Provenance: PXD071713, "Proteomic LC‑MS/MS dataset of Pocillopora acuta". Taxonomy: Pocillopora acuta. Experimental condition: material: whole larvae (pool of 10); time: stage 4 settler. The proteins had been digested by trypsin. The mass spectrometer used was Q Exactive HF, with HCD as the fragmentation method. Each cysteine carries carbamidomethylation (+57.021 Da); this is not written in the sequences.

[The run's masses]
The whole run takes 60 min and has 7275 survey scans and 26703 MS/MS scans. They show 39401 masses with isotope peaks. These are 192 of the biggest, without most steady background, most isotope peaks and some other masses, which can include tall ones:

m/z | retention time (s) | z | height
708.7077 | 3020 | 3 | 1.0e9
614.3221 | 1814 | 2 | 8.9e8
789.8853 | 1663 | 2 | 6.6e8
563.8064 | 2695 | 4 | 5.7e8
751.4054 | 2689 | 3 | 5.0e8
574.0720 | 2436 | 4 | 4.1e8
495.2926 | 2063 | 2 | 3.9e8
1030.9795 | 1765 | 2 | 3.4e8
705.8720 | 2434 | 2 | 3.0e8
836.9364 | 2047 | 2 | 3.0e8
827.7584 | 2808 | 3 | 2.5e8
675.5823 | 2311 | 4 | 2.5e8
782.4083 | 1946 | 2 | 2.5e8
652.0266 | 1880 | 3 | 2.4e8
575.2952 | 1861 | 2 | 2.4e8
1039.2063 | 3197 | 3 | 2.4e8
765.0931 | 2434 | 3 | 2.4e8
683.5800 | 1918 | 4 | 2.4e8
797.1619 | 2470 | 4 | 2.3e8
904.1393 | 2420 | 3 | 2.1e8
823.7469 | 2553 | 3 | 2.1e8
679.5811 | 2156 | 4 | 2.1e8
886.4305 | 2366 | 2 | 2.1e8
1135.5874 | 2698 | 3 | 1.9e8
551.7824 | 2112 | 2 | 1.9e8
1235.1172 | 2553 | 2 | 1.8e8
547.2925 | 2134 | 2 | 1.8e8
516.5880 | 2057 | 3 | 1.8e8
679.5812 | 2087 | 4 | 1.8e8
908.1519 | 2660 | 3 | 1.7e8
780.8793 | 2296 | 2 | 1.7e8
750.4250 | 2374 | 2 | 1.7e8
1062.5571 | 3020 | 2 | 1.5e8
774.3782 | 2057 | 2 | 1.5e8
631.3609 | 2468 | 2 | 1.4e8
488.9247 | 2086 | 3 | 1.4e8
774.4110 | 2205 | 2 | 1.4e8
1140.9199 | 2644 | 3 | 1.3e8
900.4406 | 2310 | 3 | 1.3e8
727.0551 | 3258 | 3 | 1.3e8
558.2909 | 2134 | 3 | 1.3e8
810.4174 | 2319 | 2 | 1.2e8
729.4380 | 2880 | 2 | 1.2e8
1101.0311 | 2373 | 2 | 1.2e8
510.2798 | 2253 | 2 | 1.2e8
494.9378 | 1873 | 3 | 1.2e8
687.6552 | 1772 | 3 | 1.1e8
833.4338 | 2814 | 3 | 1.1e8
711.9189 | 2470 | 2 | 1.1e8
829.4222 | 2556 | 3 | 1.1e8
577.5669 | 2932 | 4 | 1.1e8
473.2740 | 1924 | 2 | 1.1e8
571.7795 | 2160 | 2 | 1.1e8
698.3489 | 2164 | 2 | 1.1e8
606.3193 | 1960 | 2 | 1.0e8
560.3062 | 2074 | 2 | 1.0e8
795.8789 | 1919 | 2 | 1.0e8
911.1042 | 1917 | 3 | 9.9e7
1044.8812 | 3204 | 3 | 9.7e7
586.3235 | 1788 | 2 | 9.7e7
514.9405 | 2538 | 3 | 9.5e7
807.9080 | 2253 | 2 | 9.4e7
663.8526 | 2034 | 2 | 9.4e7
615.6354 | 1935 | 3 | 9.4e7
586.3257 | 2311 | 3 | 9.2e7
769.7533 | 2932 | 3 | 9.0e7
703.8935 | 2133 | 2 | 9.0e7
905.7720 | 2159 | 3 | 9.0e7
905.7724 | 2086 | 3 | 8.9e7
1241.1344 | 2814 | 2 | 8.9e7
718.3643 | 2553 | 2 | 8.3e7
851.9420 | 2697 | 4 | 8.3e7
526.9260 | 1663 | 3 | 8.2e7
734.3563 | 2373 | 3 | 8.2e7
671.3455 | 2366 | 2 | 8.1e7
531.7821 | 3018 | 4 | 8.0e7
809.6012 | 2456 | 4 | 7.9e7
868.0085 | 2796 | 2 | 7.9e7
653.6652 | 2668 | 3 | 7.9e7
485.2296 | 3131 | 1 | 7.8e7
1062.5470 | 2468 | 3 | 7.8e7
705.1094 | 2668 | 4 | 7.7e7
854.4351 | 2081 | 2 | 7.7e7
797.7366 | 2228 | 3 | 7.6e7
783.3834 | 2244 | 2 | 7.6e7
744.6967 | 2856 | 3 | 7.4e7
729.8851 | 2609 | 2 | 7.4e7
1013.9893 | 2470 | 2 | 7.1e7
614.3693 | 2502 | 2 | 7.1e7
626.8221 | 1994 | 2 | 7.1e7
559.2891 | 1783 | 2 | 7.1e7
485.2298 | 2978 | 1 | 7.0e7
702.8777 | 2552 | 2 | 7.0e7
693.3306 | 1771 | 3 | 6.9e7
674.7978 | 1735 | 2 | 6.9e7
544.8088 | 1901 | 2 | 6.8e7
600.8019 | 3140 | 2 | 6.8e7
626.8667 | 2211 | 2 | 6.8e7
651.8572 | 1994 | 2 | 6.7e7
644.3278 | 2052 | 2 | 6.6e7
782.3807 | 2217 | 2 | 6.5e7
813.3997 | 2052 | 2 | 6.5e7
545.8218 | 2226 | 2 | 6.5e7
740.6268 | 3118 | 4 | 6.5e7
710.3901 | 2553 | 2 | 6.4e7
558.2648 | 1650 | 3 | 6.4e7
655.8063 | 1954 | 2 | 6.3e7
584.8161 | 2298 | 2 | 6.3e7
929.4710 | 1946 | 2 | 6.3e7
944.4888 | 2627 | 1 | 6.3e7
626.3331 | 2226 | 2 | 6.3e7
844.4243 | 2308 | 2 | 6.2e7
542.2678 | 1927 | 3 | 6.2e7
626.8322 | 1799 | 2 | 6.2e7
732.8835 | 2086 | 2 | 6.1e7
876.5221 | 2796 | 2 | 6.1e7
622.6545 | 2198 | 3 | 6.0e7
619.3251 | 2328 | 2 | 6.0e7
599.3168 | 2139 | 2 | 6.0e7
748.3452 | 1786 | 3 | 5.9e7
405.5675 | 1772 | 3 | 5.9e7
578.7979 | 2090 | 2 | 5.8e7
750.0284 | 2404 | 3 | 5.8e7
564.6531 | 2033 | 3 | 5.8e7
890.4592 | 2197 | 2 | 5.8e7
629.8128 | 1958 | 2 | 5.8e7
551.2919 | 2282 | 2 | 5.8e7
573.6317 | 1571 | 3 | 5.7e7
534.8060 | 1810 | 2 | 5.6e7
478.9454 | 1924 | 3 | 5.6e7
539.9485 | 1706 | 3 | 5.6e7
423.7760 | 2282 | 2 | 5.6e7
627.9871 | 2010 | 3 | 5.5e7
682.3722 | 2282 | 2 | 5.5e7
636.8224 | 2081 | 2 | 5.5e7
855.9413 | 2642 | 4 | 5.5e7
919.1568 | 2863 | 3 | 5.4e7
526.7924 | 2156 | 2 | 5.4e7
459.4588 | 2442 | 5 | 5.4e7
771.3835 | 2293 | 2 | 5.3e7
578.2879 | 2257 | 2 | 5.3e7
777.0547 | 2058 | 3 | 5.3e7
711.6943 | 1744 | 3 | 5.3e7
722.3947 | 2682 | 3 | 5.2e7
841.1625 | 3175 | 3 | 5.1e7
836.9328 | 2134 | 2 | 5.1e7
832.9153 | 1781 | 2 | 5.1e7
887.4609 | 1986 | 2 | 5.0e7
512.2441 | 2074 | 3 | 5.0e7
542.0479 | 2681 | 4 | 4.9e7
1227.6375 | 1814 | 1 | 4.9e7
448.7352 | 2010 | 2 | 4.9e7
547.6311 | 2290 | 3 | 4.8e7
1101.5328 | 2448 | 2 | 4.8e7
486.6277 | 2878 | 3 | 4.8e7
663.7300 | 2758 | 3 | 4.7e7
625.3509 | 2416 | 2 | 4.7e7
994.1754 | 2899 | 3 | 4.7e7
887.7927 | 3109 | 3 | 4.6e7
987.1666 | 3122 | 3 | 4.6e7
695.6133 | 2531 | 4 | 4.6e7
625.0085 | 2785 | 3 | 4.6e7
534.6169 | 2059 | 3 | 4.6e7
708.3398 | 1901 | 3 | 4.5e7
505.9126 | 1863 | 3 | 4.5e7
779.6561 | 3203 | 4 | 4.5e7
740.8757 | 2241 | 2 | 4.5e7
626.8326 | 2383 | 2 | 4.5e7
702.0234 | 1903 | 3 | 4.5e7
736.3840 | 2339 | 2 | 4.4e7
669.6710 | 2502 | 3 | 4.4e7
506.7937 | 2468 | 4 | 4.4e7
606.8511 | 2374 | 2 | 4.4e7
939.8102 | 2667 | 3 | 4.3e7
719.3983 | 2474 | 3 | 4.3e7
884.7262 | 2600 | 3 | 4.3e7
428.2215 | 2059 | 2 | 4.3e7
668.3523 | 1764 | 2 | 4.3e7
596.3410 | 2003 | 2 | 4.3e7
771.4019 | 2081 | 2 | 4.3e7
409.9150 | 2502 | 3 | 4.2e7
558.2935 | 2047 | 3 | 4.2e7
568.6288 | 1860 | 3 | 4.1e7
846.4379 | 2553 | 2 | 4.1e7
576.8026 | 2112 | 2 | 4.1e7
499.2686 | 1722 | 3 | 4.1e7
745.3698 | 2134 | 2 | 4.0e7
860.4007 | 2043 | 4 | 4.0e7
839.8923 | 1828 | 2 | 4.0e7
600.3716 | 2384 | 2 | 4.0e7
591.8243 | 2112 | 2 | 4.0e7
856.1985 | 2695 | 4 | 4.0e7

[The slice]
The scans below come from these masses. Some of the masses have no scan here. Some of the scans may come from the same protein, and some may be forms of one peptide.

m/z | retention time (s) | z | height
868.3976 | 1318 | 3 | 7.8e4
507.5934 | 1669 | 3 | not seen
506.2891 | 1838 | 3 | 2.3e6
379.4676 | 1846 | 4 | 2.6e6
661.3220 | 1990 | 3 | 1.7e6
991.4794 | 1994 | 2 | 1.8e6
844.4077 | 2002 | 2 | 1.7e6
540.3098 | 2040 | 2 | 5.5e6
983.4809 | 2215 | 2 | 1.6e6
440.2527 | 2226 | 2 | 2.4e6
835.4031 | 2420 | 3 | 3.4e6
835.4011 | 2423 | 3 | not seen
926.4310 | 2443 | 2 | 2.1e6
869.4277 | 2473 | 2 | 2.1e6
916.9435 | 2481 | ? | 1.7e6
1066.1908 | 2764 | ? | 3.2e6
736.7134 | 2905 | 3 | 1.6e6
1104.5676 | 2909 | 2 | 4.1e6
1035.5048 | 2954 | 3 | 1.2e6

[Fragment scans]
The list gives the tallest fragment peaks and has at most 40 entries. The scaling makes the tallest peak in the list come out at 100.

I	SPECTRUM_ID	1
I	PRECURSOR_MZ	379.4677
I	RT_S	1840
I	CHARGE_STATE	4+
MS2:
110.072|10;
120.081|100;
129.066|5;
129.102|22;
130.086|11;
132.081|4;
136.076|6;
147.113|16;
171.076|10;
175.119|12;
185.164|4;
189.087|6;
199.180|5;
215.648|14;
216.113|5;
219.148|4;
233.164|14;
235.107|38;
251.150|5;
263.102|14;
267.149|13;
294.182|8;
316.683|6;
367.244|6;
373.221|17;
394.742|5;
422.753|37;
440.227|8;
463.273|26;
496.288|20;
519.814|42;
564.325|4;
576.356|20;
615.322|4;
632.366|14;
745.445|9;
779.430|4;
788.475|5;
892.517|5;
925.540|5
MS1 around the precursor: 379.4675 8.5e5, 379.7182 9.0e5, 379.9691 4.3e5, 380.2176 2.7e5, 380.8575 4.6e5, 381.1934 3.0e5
Ion assignments:
- y(1), 147.113
- y(2), 294.182
- y(6), 788.475
- y(6)++, 394.742
- y(7), 925.540
- y(7)++, 463.273
- y(8)++, 519.814
- y(9)++, 576.356
- y(1)-H2O, 129.102
- y(1)-NH3, 130.086
- a(2), 189.087
- internal DF-CO, 235.107
- internal LH, 251.150
- internal DF, 263.102
- Imm-H, 110.072
- Imm-F, 120.081
Interpretation: TDFILHRPQLFK, confident
Protein: Pyruvate carboxylase (pdam_00006528, A0A3M6THW2, Pocillopora damicornis)

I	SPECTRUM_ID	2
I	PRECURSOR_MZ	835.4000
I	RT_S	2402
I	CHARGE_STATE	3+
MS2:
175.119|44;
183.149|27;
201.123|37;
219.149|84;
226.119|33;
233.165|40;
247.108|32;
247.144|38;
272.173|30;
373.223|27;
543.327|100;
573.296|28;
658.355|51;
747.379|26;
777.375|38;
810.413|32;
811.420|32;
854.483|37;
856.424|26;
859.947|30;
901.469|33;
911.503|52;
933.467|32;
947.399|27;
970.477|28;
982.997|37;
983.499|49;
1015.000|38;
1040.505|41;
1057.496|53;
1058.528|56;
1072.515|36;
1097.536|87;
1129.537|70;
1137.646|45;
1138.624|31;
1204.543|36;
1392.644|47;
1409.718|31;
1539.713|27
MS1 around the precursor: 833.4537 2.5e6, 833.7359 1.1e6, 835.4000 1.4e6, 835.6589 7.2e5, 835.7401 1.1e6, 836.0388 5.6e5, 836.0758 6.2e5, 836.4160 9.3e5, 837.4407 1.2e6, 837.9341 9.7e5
Ion assignments:
- y(1), 175.119
- y(3), 373.223
- y(5), 543.327
- y(6), 658.355
- y(8), 854.483
- y(9), 911.503
- y(14)++, 810.413
- y(15)++, 859.947
- y(16)++, 933.467
- y(17)++, 1015.000
- y(18)++, 1072.515
- y(19)++, 1129.537
- b(2), 247.144
- y(16)-CH4SO++, 901.469
- y(17)-CH4SO++, 982.997
- y(19)-CH4SO++, 1097.536
- b(18)-H2O++, 1057.496
- a(2), 219.149
- y(17)-CH4SO++ iso1, 983.499
Interpretation: VFNDYM(+15.99)VFREEFGPVDGLPTR, confident
Protein: Pyruvate carboxylase (pdam_00006528, A0A3M6THW2, Pocillopora damicornis)

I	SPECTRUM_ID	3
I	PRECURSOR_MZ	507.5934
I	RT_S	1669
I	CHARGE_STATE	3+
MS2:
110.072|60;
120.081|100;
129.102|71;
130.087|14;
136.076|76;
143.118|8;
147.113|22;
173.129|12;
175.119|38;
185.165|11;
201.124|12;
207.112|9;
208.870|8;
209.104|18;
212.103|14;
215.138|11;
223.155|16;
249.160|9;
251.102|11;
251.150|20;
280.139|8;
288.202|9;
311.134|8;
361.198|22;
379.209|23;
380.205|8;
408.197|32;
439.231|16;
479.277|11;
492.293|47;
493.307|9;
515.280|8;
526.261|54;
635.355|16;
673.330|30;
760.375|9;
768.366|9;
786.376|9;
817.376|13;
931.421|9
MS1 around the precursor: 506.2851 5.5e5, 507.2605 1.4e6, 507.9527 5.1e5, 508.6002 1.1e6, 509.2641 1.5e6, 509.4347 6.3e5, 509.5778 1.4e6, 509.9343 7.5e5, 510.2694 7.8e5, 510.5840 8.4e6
Ion assignments:
- y(1), 175.119
- y(3), 439.231
- y(4), 526.261
- y(5), 673.330
- y(7), 817.376
- y(8), 931.421
- b(2), 251.150
- b(3), 379.209
- b(4), 492.293
- b(3)-H2O, 361.198
- a(2), 223.155
- internal PN, 212.103
- internal SY, 251.102
- Imm-H, 110.072
- Imm-F, 120.081
- Imm-Y, 136.076
Interpretation: HIQLPNGSFSYTR with an M+1 precursor, confident
Protein: Aldehyde dehydrogenase domain-containing protein (pdam_00007016, A0A3M6UUU3, Pocillopora damicornis)

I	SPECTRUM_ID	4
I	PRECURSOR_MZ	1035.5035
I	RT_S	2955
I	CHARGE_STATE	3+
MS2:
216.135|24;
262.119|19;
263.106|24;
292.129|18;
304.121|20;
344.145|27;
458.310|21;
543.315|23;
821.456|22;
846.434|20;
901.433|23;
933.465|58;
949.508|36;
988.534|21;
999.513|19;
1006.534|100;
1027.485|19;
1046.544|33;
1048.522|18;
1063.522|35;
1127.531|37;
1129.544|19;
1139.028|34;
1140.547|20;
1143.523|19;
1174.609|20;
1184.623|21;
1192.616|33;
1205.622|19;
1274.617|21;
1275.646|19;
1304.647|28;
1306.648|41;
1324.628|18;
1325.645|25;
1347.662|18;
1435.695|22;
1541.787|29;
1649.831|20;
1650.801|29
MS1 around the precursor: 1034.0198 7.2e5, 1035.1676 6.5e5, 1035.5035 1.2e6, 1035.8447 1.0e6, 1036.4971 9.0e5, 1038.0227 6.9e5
Ion assignments:
- y(4), 458.310
- y(7), 821.456
- y(9), 949.508
- y(10), 1006.534
- y(11), 1192.616
- y(12), 1306.648
- y(13), 1435.695
- b(9), 1048.522
- b(12), 1304.647
- y(10)-H2O, 988.534
- y(11)-H2O, 1174.609
- b(15)-H2O, 1649.831
- b(15)-NH3, 1650.801
Interpretation: VAPFVSHYFANAYSLENWGGATFDVALR with an M+2 precursor, likely / VAPFVSHYFAN(+0.98)AYSLENWGGATFDVALR with an M+1 precursor, unlikely
Either deamidation, or the instrument picked a heavier isotope.
Protein: Pyruvate carboxylase (pdam_00006528, A0A3M6THW2, Pocillopora damicornis)

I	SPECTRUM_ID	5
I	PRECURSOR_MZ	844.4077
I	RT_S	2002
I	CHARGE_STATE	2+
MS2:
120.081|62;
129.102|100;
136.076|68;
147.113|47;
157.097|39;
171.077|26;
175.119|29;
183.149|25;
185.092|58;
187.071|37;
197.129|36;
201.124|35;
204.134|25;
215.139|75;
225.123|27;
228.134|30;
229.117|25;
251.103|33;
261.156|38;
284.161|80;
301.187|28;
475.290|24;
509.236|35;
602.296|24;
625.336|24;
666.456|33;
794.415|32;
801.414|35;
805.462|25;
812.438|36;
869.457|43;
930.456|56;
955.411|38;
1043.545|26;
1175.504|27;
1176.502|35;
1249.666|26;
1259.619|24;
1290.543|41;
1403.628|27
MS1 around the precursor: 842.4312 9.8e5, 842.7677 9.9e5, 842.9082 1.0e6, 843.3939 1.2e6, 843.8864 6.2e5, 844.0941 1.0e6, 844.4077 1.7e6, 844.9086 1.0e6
Ion assignments:
- y(1), 147.113
- y(4), 475.290
- y(6), 801.414
- y(7), 930.456
- y(8), 1043.545
- y(10), 1259.619
- y(1)-H2O, 129.102
- b(2)-H2O, 225.123
- a(2), 215.139
- Imm-Y, 136.076
Interpretation: ELGEDTIEYYTQVK, probable
Protein: Aldehyde dehydrogenase domain-containing protein (pdam_00007016, A0A3M6UUU3, Pocillopora damicornis)
Likely also present: SPVLNGYGCFCGLGGK (2+), giving b(2) 185.092, y(2) 204.134, y(3) 261.156, b(3) 284.161, y(9) 955.411, y(11) 1175.504

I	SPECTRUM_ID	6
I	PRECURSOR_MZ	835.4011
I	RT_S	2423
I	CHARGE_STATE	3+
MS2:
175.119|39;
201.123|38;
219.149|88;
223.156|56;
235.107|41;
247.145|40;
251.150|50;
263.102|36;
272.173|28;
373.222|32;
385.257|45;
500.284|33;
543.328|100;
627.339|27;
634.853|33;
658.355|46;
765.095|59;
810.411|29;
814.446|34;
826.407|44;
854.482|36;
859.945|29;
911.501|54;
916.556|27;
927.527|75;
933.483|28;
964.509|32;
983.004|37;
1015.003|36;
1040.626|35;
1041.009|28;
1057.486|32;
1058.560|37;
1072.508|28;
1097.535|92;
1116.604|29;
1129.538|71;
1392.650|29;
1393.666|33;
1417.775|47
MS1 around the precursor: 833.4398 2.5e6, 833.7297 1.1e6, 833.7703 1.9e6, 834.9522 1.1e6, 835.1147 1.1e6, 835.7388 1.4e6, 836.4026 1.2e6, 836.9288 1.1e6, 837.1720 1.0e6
Same precursor as scan 2 and at about the same time. Recurring here: scan 2's y(6), y(8), y(9), y(14)++, y(15)++, y(17)++, y(18)++ and y(19)++.
Ion assignments:
- y(1), 175.119
- y(3), 373.222
- y(5), 543.328
- y(6), 658.355
- y(8), 854.482
- y(9), 911.501
- y(10), 1058.560
- y(14)++, 810.411
- y(15)++, 859.945
- y(17)++, 1015.003
- y(18)++, 1072.508
- y(19)++, 1129.538
- b(2), 247.145
- y(17)-CH4SO++, 983.004
- y(19)-CH4SO++, 1097.535
- b(18)-H2O++, 1057.486
- a(2), 219.149
Interpretation: VFNDYM(+15.99)VFREEFGPVDGLPTR, confident
Protein: Pyruvate carboxylase (pdam_00006528, A0A3M6THW2, Pocillopora damicornis)

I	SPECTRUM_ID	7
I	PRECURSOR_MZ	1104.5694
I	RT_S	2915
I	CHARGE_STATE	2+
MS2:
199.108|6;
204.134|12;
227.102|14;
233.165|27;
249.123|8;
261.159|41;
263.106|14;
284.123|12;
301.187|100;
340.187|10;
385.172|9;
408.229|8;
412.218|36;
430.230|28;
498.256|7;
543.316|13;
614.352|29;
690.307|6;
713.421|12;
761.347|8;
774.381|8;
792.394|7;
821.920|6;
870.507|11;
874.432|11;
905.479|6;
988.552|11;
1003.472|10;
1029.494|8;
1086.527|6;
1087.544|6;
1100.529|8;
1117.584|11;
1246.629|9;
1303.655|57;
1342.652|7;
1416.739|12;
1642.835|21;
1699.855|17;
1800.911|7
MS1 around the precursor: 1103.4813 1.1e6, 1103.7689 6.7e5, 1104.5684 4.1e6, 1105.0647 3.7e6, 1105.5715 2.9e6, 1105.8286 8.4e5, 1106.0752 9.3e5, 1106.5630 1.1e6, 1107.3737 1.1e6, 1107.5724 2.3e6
Ion assignments:
- y(2), 204.134
- y(3), 301.187
- y(4), 430.230
- y(5), 543.316
- y(6), 614.352
- y(7), 713.421
- y(9), 988.552
- y(10), 1117.584
- y(11), 1246.629
- y(12), 1303.655
- y(13), 1416.739
- y(15), 1642.835
- y(15)++, 821.920
- y(16), 1699.855
- y(17), 1800.911
- b(2), 261.159
- b(3), 408.229
- b(7), 792.394
- b(8), 905.479
- y(4)-H2O, 412.218
- b(7)-H2O, 774.381
- a(2), 233.165
- internal PE-CO, 199.108
- internal PE, 227.102
- internal FT, 249.123
- internal GPE, 284.123
- internal PEI, 340.187
- internal TGPE, 385.172
Interpretation: LFFTGPEIGEEFQVAIEPGK, confident
Protein: Pyruvate carboxylase (pdam_00006528, A0A3M6THW2, Pocillopora damicornis)

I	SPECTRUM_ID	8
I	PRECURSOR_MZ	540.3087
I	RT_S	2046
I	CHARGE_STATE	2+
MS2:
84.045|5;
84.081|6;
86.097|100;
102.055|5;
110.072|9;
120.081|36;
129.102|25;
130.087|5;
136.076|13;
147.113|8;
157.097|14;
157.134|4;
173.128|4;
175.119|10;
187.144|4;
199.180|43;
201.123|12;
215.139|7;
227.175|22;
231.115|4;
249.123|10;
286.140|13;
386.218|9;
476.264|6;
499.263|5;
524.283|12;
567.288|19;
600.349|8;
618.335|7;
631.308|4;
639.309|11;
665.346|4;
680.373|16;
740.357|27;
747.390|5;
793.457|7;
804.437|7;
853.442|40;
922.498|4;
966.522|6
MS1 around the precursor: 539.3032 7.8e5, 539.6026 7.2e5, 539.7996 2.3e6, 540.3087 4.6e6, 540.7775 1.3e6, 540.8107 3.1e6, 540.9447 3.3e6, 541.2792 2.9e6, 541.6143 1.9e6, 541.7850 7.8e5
Ion assignments:
- y(1), 175.119
- y(4), 524.283
- y(5), 639.309
- y(6), 740.357
- y(7), 853.442
- y(8), 966.522
- b(2), 227.175
- a(2), 199.180
- internal LT-CO, 187.144
- internal LT, 215.139
- internal TF-H2O, 231.115
- internal TF, 249.123
- Imm-L/I, 86.097
- Imm-F, 120.081
Interpretation: LLLTDTTFR, confident
Protein: Pyruvate carboxylase (pdam_00006528, A0A3M6THW2, Pocillopora damicornis)

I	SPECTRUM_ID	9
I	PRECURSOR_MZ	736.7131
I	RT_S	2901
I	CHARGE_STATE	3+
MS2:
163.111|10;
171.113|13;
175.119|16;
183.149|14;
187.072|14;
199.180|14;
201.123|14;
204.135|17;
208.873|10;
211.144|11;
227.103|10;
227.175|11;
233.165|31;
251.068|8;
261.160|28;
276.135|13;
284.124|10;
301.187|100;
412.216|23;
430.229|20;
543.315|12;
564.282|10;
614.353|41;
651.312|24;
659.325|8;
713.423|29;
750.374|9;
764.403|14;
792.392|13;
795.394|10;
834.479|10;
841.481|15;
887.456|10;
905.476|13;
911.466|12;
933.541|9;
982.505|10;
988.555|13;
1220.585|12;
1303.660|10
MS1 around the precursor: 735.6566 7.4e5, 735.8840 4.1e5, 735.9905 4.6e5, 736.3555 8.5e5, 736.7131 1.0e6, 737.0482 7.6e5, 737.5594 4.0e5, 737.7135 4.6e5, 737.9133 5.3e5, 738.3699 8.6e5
Same neutral mass as scan 7, in a different charge state and at about the same time. Shared peaks include that scan's y(2), y(3), y(4), y(5), y(6), y(7), y(9) and y(12).
Ion assignments:
- y(2), 204.135
- y(3), 301.187
- y(4), 430.229
- y(5), 543.315
- y(6), 614.353
- y(7), 713.423
- y(8), 841.481
- y(9), 988.555
- y(12), 1303.660
- b(2), 261.160
- b(7), 792.392
- b(8), 905.476
- b(11), 1220.585
- y(4)-H2O, 412.216
- b(8)-H2O, 887.456
- a(2), 233.165
- a(7), 764.403
- internal IG, 171.113
- internal GE, 187.072
- internal PE, 227.103
- internal FQ, 276.135
- internal GPE, 284.124
Interpretation: LFFTGPEIGEEFQVAIEPGK, confident
Protein: Pyruvate carboxylase (pdam_00006528, A0A3M6THW2, Pocillopora damicornis)

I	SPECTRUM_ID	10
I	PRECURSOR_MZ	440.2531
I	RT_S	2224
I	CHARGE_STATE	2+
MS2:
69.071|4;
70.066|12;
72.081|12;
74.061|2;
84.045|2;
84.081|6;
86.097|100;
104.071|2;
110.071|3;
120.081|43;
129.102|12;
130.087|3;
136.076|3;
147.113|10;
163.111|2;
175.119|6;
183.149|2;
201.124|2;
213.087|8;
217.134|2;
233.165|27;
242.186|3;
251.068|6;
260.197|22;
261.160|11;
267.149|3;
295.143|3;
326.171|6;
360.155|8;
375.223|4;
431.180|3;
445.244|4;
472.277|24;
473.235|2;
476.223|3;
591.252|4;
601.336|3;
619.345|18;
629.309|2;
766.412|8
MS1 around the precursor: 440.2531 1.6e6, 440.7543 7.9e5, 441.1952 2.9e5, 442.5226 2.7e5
Ion assignments:
- y(1), 147.113
- y(2), 260.197
- y(3), 375.223
- y(4), 472.277
- y(5), 619.345
- y(6), 766.412
- b(2), 261.160
- y(1)-H2O, 129.102
- y(1)-NH3, 130.087
- y(2)-H2O, 242.186
- y(5)-H2O, 601.336
- a(2), 233.165
- internal PD, 213.087
- internal FF-CO, 267.149
- internal FF, 295.143
- internal PDI, 326.171
- internal FPD, 360.155
- internal FPDI, 473.235
- Imm-P, 70.066
- Imm-K-NH3, 84.081
- Imm-L/I, 86.097
- Imm-F, 120.081
Interpretation: IFFPDIK, confident
Protein: Uncharacterized protein (pdam_00012790, A0A3M6TIY7, Pocillopora damicornis)

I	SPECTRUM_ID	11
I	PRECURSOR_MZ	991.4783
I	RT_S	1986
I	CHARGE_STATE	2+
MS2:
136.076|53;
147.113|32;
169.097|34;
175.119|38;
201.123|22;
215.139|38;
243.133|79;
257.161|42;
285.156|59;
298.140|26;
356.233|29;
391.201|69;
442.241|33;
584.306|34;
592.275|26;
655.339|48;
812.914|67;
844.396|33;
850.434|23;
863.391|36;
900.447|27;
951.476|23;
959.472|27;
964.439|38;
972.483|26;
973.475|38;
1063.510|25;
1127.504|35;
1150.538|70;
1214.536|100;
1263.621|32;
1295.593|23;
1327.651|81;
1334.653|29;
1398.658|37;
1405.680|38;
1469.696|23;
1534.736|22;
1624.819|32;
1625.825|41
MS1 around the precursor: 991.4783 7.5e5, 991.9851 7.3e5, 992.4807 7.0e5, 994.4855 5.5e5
Ion assignments:
- y(1), 147.113
- y(3), 391.201
- y(5), 592.275
- y(8), 863.391
- y(9), 964.439
- y(10), 1127.504
- y(11), 1214.536
- y(13), 1398.658
- y(14), 1469.696
- b(4), 285.156
- b(7), 584.306
- b(8), 655.339
- y(9)-CH4SO, 900.447
- y(10)-CH4SO, 1063.510
- y(11)-CH4SO, 1150.538
- y(12)-CH4SO, 1263.621
- y(13)-CH4SO, 1334.653
- y(15)-CH4SO, 1534.736
- a(4), 257.161
- Imm-Y, 136.076
Interpretation: AGGVVEAAISYTGDVSNPM(+15.99)K, confident
Protein: Pyruvate carboxylase (pdam_00006528, A0A3M6THW2, Pocillopora damicornis)

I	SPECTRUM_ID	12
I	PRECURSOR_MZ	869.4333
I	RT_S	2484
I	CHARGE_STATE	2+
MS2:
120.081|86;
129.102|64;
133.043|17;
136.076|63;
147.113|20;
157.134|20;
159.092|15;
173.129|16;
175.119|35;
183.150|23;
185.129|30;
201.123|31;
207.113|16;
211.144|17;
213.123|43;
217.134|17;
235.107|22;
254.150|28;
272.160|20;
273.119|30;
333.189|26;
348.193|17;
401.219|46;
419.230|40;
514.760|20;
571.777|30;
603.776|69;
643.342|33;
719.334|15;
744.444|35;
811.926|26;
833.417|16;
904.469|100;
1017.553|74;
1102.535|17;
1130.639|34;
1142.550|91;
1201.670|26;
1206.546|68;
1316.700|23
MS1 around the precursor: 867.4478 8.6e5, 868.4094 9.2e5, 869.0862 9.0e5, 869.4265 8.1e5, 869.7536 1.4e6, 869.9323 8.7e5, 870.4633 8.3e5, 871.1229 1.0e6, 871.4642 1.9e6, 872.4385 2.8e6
Ion assignments:
- y(1), 175.119
- y(10), 1206.546
- y(10)++, 603.776
- b(2), 185.129
- b(3), 272.160
- b(4), 419.230
- y(7)-CH4SO, 833.417
- y(10)-CH4SO, 1142.550
- y(10)-CH4SO++, 571.777
- b(3)-H2O, 254.150
- b(4)-H2O, 401.219
- a(2), 157.134
- internal ISF, 348.193
- Imm-F, 120.081
Interpretation: AISFIPPDGEFELM(+15.99)R, probable
Protein: MHD domain-containing protein (pdam_00011887, A0A3M6V092, Pocillopora damicornis)
Likely also present: SGQFDALICGGALLTGR (2+), giving b(3) 273.119, y(3) 333.189, b(7) 719.334, y(9) 904.469, y(10) 1017.553, y(11) 1130.639, y(12) 1201.670, y(13) 1316.700

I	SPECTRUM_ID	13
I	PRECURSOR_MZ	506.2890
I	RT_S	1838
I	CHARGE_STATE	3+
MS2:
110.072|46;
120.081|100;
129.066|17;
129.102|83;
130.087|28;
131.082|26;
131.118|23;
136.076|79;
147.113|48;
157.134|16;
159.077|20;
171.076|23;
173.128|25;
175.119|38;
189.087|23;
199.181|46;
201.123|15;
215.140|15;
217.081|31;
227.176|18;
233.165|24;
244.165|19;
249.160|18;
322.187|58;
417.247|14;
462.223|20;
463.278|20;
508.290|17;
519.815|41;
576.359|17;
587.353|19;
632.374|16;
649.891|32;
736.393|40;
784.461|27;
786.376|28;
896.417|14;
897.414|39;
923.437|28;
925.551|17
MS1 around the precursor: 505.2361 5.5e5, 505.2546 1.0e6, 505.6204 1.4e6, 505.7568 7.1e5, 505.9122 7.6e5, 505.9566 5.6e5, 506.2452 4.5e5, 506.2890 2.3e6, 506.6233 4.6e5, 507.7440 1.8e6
Ion assignments:
- y(1), 147.113
- y(5), 632.374
- y(7), 925.551
- y(7)++, 463.278
- y(8)++, 519.815
- y(9)++, 576.359
- y(10)++, 649.891
- b(2), 217.081
- y(1)-H2O, 129.102
- y(1)-NH3, 130.087
- a(2), 189.087
- Imm-H, 110.072
- Imm-F, 120.081
Interpretation: TDFILHRPQLFK with an M+2 precursor, confident
Protein: Pyruvate carboxylase (pdam_00006528, A0A3M6THW2, Pocillopora damicornis)

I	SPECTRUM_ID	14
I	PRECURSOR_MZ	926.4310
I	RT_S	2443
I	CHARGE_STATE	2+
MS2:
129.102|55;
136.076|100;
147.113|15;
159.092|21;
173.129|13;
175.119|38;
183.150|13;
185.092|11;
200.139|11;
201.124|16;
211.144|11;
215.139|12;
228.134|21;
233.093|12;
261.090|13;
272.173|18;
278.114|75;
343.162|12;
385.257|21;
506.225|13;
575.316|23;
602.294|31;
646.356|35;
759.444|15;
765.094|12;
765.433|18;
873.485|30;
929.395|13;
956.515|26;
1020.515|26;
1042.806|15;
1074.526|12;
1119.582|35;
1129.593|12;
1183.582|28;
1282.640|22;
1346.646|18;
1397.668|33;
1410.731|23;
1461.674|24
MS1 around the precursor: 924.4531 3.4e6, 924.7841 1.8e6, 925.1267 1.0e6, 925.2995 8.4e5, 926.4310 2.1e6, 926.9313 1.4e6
Ion assignments:
- y(1), 175.119
- y(5), 575.316
- y(6), 646.356
- y(7), 759.444
- y(8), 873.485
- y(9), 1020.515
- y(10), 1183.582
- y(11), 1346.646
- y(12), 1461.674
- b(2), 278.114
- b(4), 506.225
- y(9)-CH4SO, 956.515
- y(10)-CH4SO, 1119.582
- y(11)-CH4SO, 1282.640
- y(12)-CH4SO, 1397.668
- b(2)-NH3, 261.090
- internal NI-CO, 200.139
- internal NI, 228.134
- internal NID, 343.162
- Imm-Y, 136.076
Interpretation: YNIDYYM(+15.99)NLASELAR, confident
Protein: Pyruvate carboxylase (pdam_00006528, A0A3M6THW2, Pocillopora damicornis)

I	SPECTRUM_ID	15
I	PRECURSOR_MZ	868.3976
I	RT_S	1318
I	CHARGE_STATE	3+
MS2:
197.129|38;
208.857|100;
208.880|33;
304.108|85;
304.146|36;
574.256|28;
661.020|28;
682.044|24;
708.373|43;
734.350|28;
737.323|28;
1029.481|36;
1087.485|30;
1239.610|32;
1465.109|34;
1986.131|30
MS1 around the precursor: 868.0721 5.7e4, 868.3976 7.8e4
Ion assignments: nothing assigned
Interpretation: no confident match

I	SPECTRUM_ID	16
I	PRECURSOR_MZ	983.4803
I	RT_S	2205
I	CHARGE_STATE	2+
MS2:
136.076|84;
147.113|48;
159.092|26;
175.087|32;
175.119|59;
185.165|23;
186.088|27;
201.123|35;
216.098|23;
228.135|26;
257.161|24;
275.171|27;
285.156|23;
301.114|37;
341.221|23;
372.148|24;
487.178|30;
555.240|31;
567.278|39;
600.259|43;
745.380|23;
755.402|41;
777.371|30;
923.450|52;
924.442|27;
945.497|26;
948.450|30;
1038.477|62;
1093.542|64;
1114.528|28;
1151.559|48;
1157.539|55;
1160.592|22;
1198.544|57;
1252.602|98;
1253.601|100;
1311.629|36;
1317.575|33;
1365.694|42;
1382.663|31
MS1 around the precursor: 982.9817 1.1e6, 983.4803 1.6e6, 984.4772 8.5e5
Relative to scan 11, the neutral mass is about 16.00 Da lighter. The peaks in common include that scan's b(4) and y(1). Moved by the same mass: scan 11's y(9) to 948.450, y(11) to 1198.544, y(13) to 1382.663.
Ion assignments:
- y(1), 147.113
- y(9), 948.450
- y(11), 1198.544
- y(12), 1311.629
- y(13), 1382.663
- b(3), 186.088
- b(4), 285.156
- a(4), 257.161
- Imm-Y, 136.076
Interpretation: AGGVVEAAISYTGDVSNPMK, probable
Protein: Pyruvate carboxylase (pdam_00006528, A0A3M6THW2, Pocillopora damicornis)
Likely also present: DGQADLITLDGGEIYEAGK (2+), giving y(3) 275.171, b(3) 301.114, b(5) 487.178, y(5) 567.278, y(9) 923.450, y(10) 1038.477, y(11) 1151.559, y(12) 1252.602, y(13) 1365.694

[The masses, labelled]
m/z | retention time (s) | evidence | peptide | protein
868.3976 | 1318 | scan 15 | not assigned | -
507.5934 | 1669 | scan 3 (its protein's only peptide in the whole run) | HIQLPNGSFSYTR with an M+1 precursor | Aldehyde dehydrogenase domain-containing protein (A0A3M6UUU3) (rests on one peptide)
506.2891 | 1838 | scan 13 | TDFILHRPQLFK with an M+2 precursor | Pyruvate carboxylase (A0A3M6THW2)
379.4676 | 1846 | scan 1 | TDFILHRPQLFK | Pyruvate carboxylase (A0A3M6THW2)
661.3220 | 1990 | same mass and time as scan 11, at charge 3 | AGGVVEAAISYTGDVSNPM(+15.99)K | Pyruvate carboxylase (A0A3M6THW2)
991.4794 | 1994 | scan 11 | AGGVVEAAISYTGDVSNPM(+15.99)K | Pyruvate carboxylase (A0A3M6THW2)
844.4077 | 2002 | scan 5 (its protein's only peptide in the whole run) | ELGEDTIEYYTQVK | Aldehyde dehydrogenase domain-containing protein (A0A3M6UUU3) (rests on one peptide)
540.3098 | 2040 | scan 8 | LLLTDTTFR | Pyruvate carboxylase (A0A3M6THW2)
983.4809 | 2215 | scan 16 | AGGVVEAAISYTGDVSNPMK | Pyruvate carboxylase (A0A3M6THW2)
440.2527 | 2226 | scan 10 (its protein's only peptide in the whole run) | IFFPDIK | Uncharacterized protein (A0A3M6TIY7) (rests on one peptide)
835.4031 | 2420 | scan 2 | VFNDYM(+15.99)VFREEFGPVDGLPTR | Pyruvate carboxylase (A0A3M6THW2)
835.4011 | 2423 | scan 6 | VFNDYM(+15.99)VFREEFGPVDGLPTR | Pyruvate carboxylase (A0A3M6THW2)
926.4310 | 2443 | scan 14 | YNIDYYM(+15.99)NLASELAR | Pyruvate carboxylase (A0A3M6THW2)
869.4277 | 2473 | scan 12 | AISFIPPDGEFELM(+15.99)R | MHD domain-containing protein (A0A3M6V092)
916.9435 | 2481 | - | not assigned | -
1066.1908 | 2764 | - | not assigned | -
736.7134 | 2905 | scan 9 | LFFTGPEIGEEFQVAIEPGK | Pyruvate carboxylase (A0A3M6THW2)
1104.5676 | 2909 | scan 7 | LFFTGPEIGEEFQVAIEPGK | Pyruvate carboxylase (A0A3M6THW2)
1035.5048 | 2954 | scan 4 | VAPFVSHYFANAYSLENWGGATFDVALR with an M+2 precursor (uncertain) | Pyruvate carboxylase (A0A3M6THW2)

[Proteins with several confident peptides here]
- Scans 1, 2, 4, 6, 7, 8, 9, 11, 13, 14 and 16: 7 peptides of Pyruvate carboxylase (pdam_00006528, A0A3M6THW2, Pocillopora damicornis). These scans cover residues 463-474, 556-564, 583-610, 689-708, 711-725 and 1010-1050 of its 1173 residues.
- Scans 3 and 5: 2 peptides of Aldehyde dehydrogenase domain-containing protein (pdam_00007016, A0A3M6UUU3, Pocillopora damicornis). These scans cover residues 157-169 and 494-507 of its 520 residues.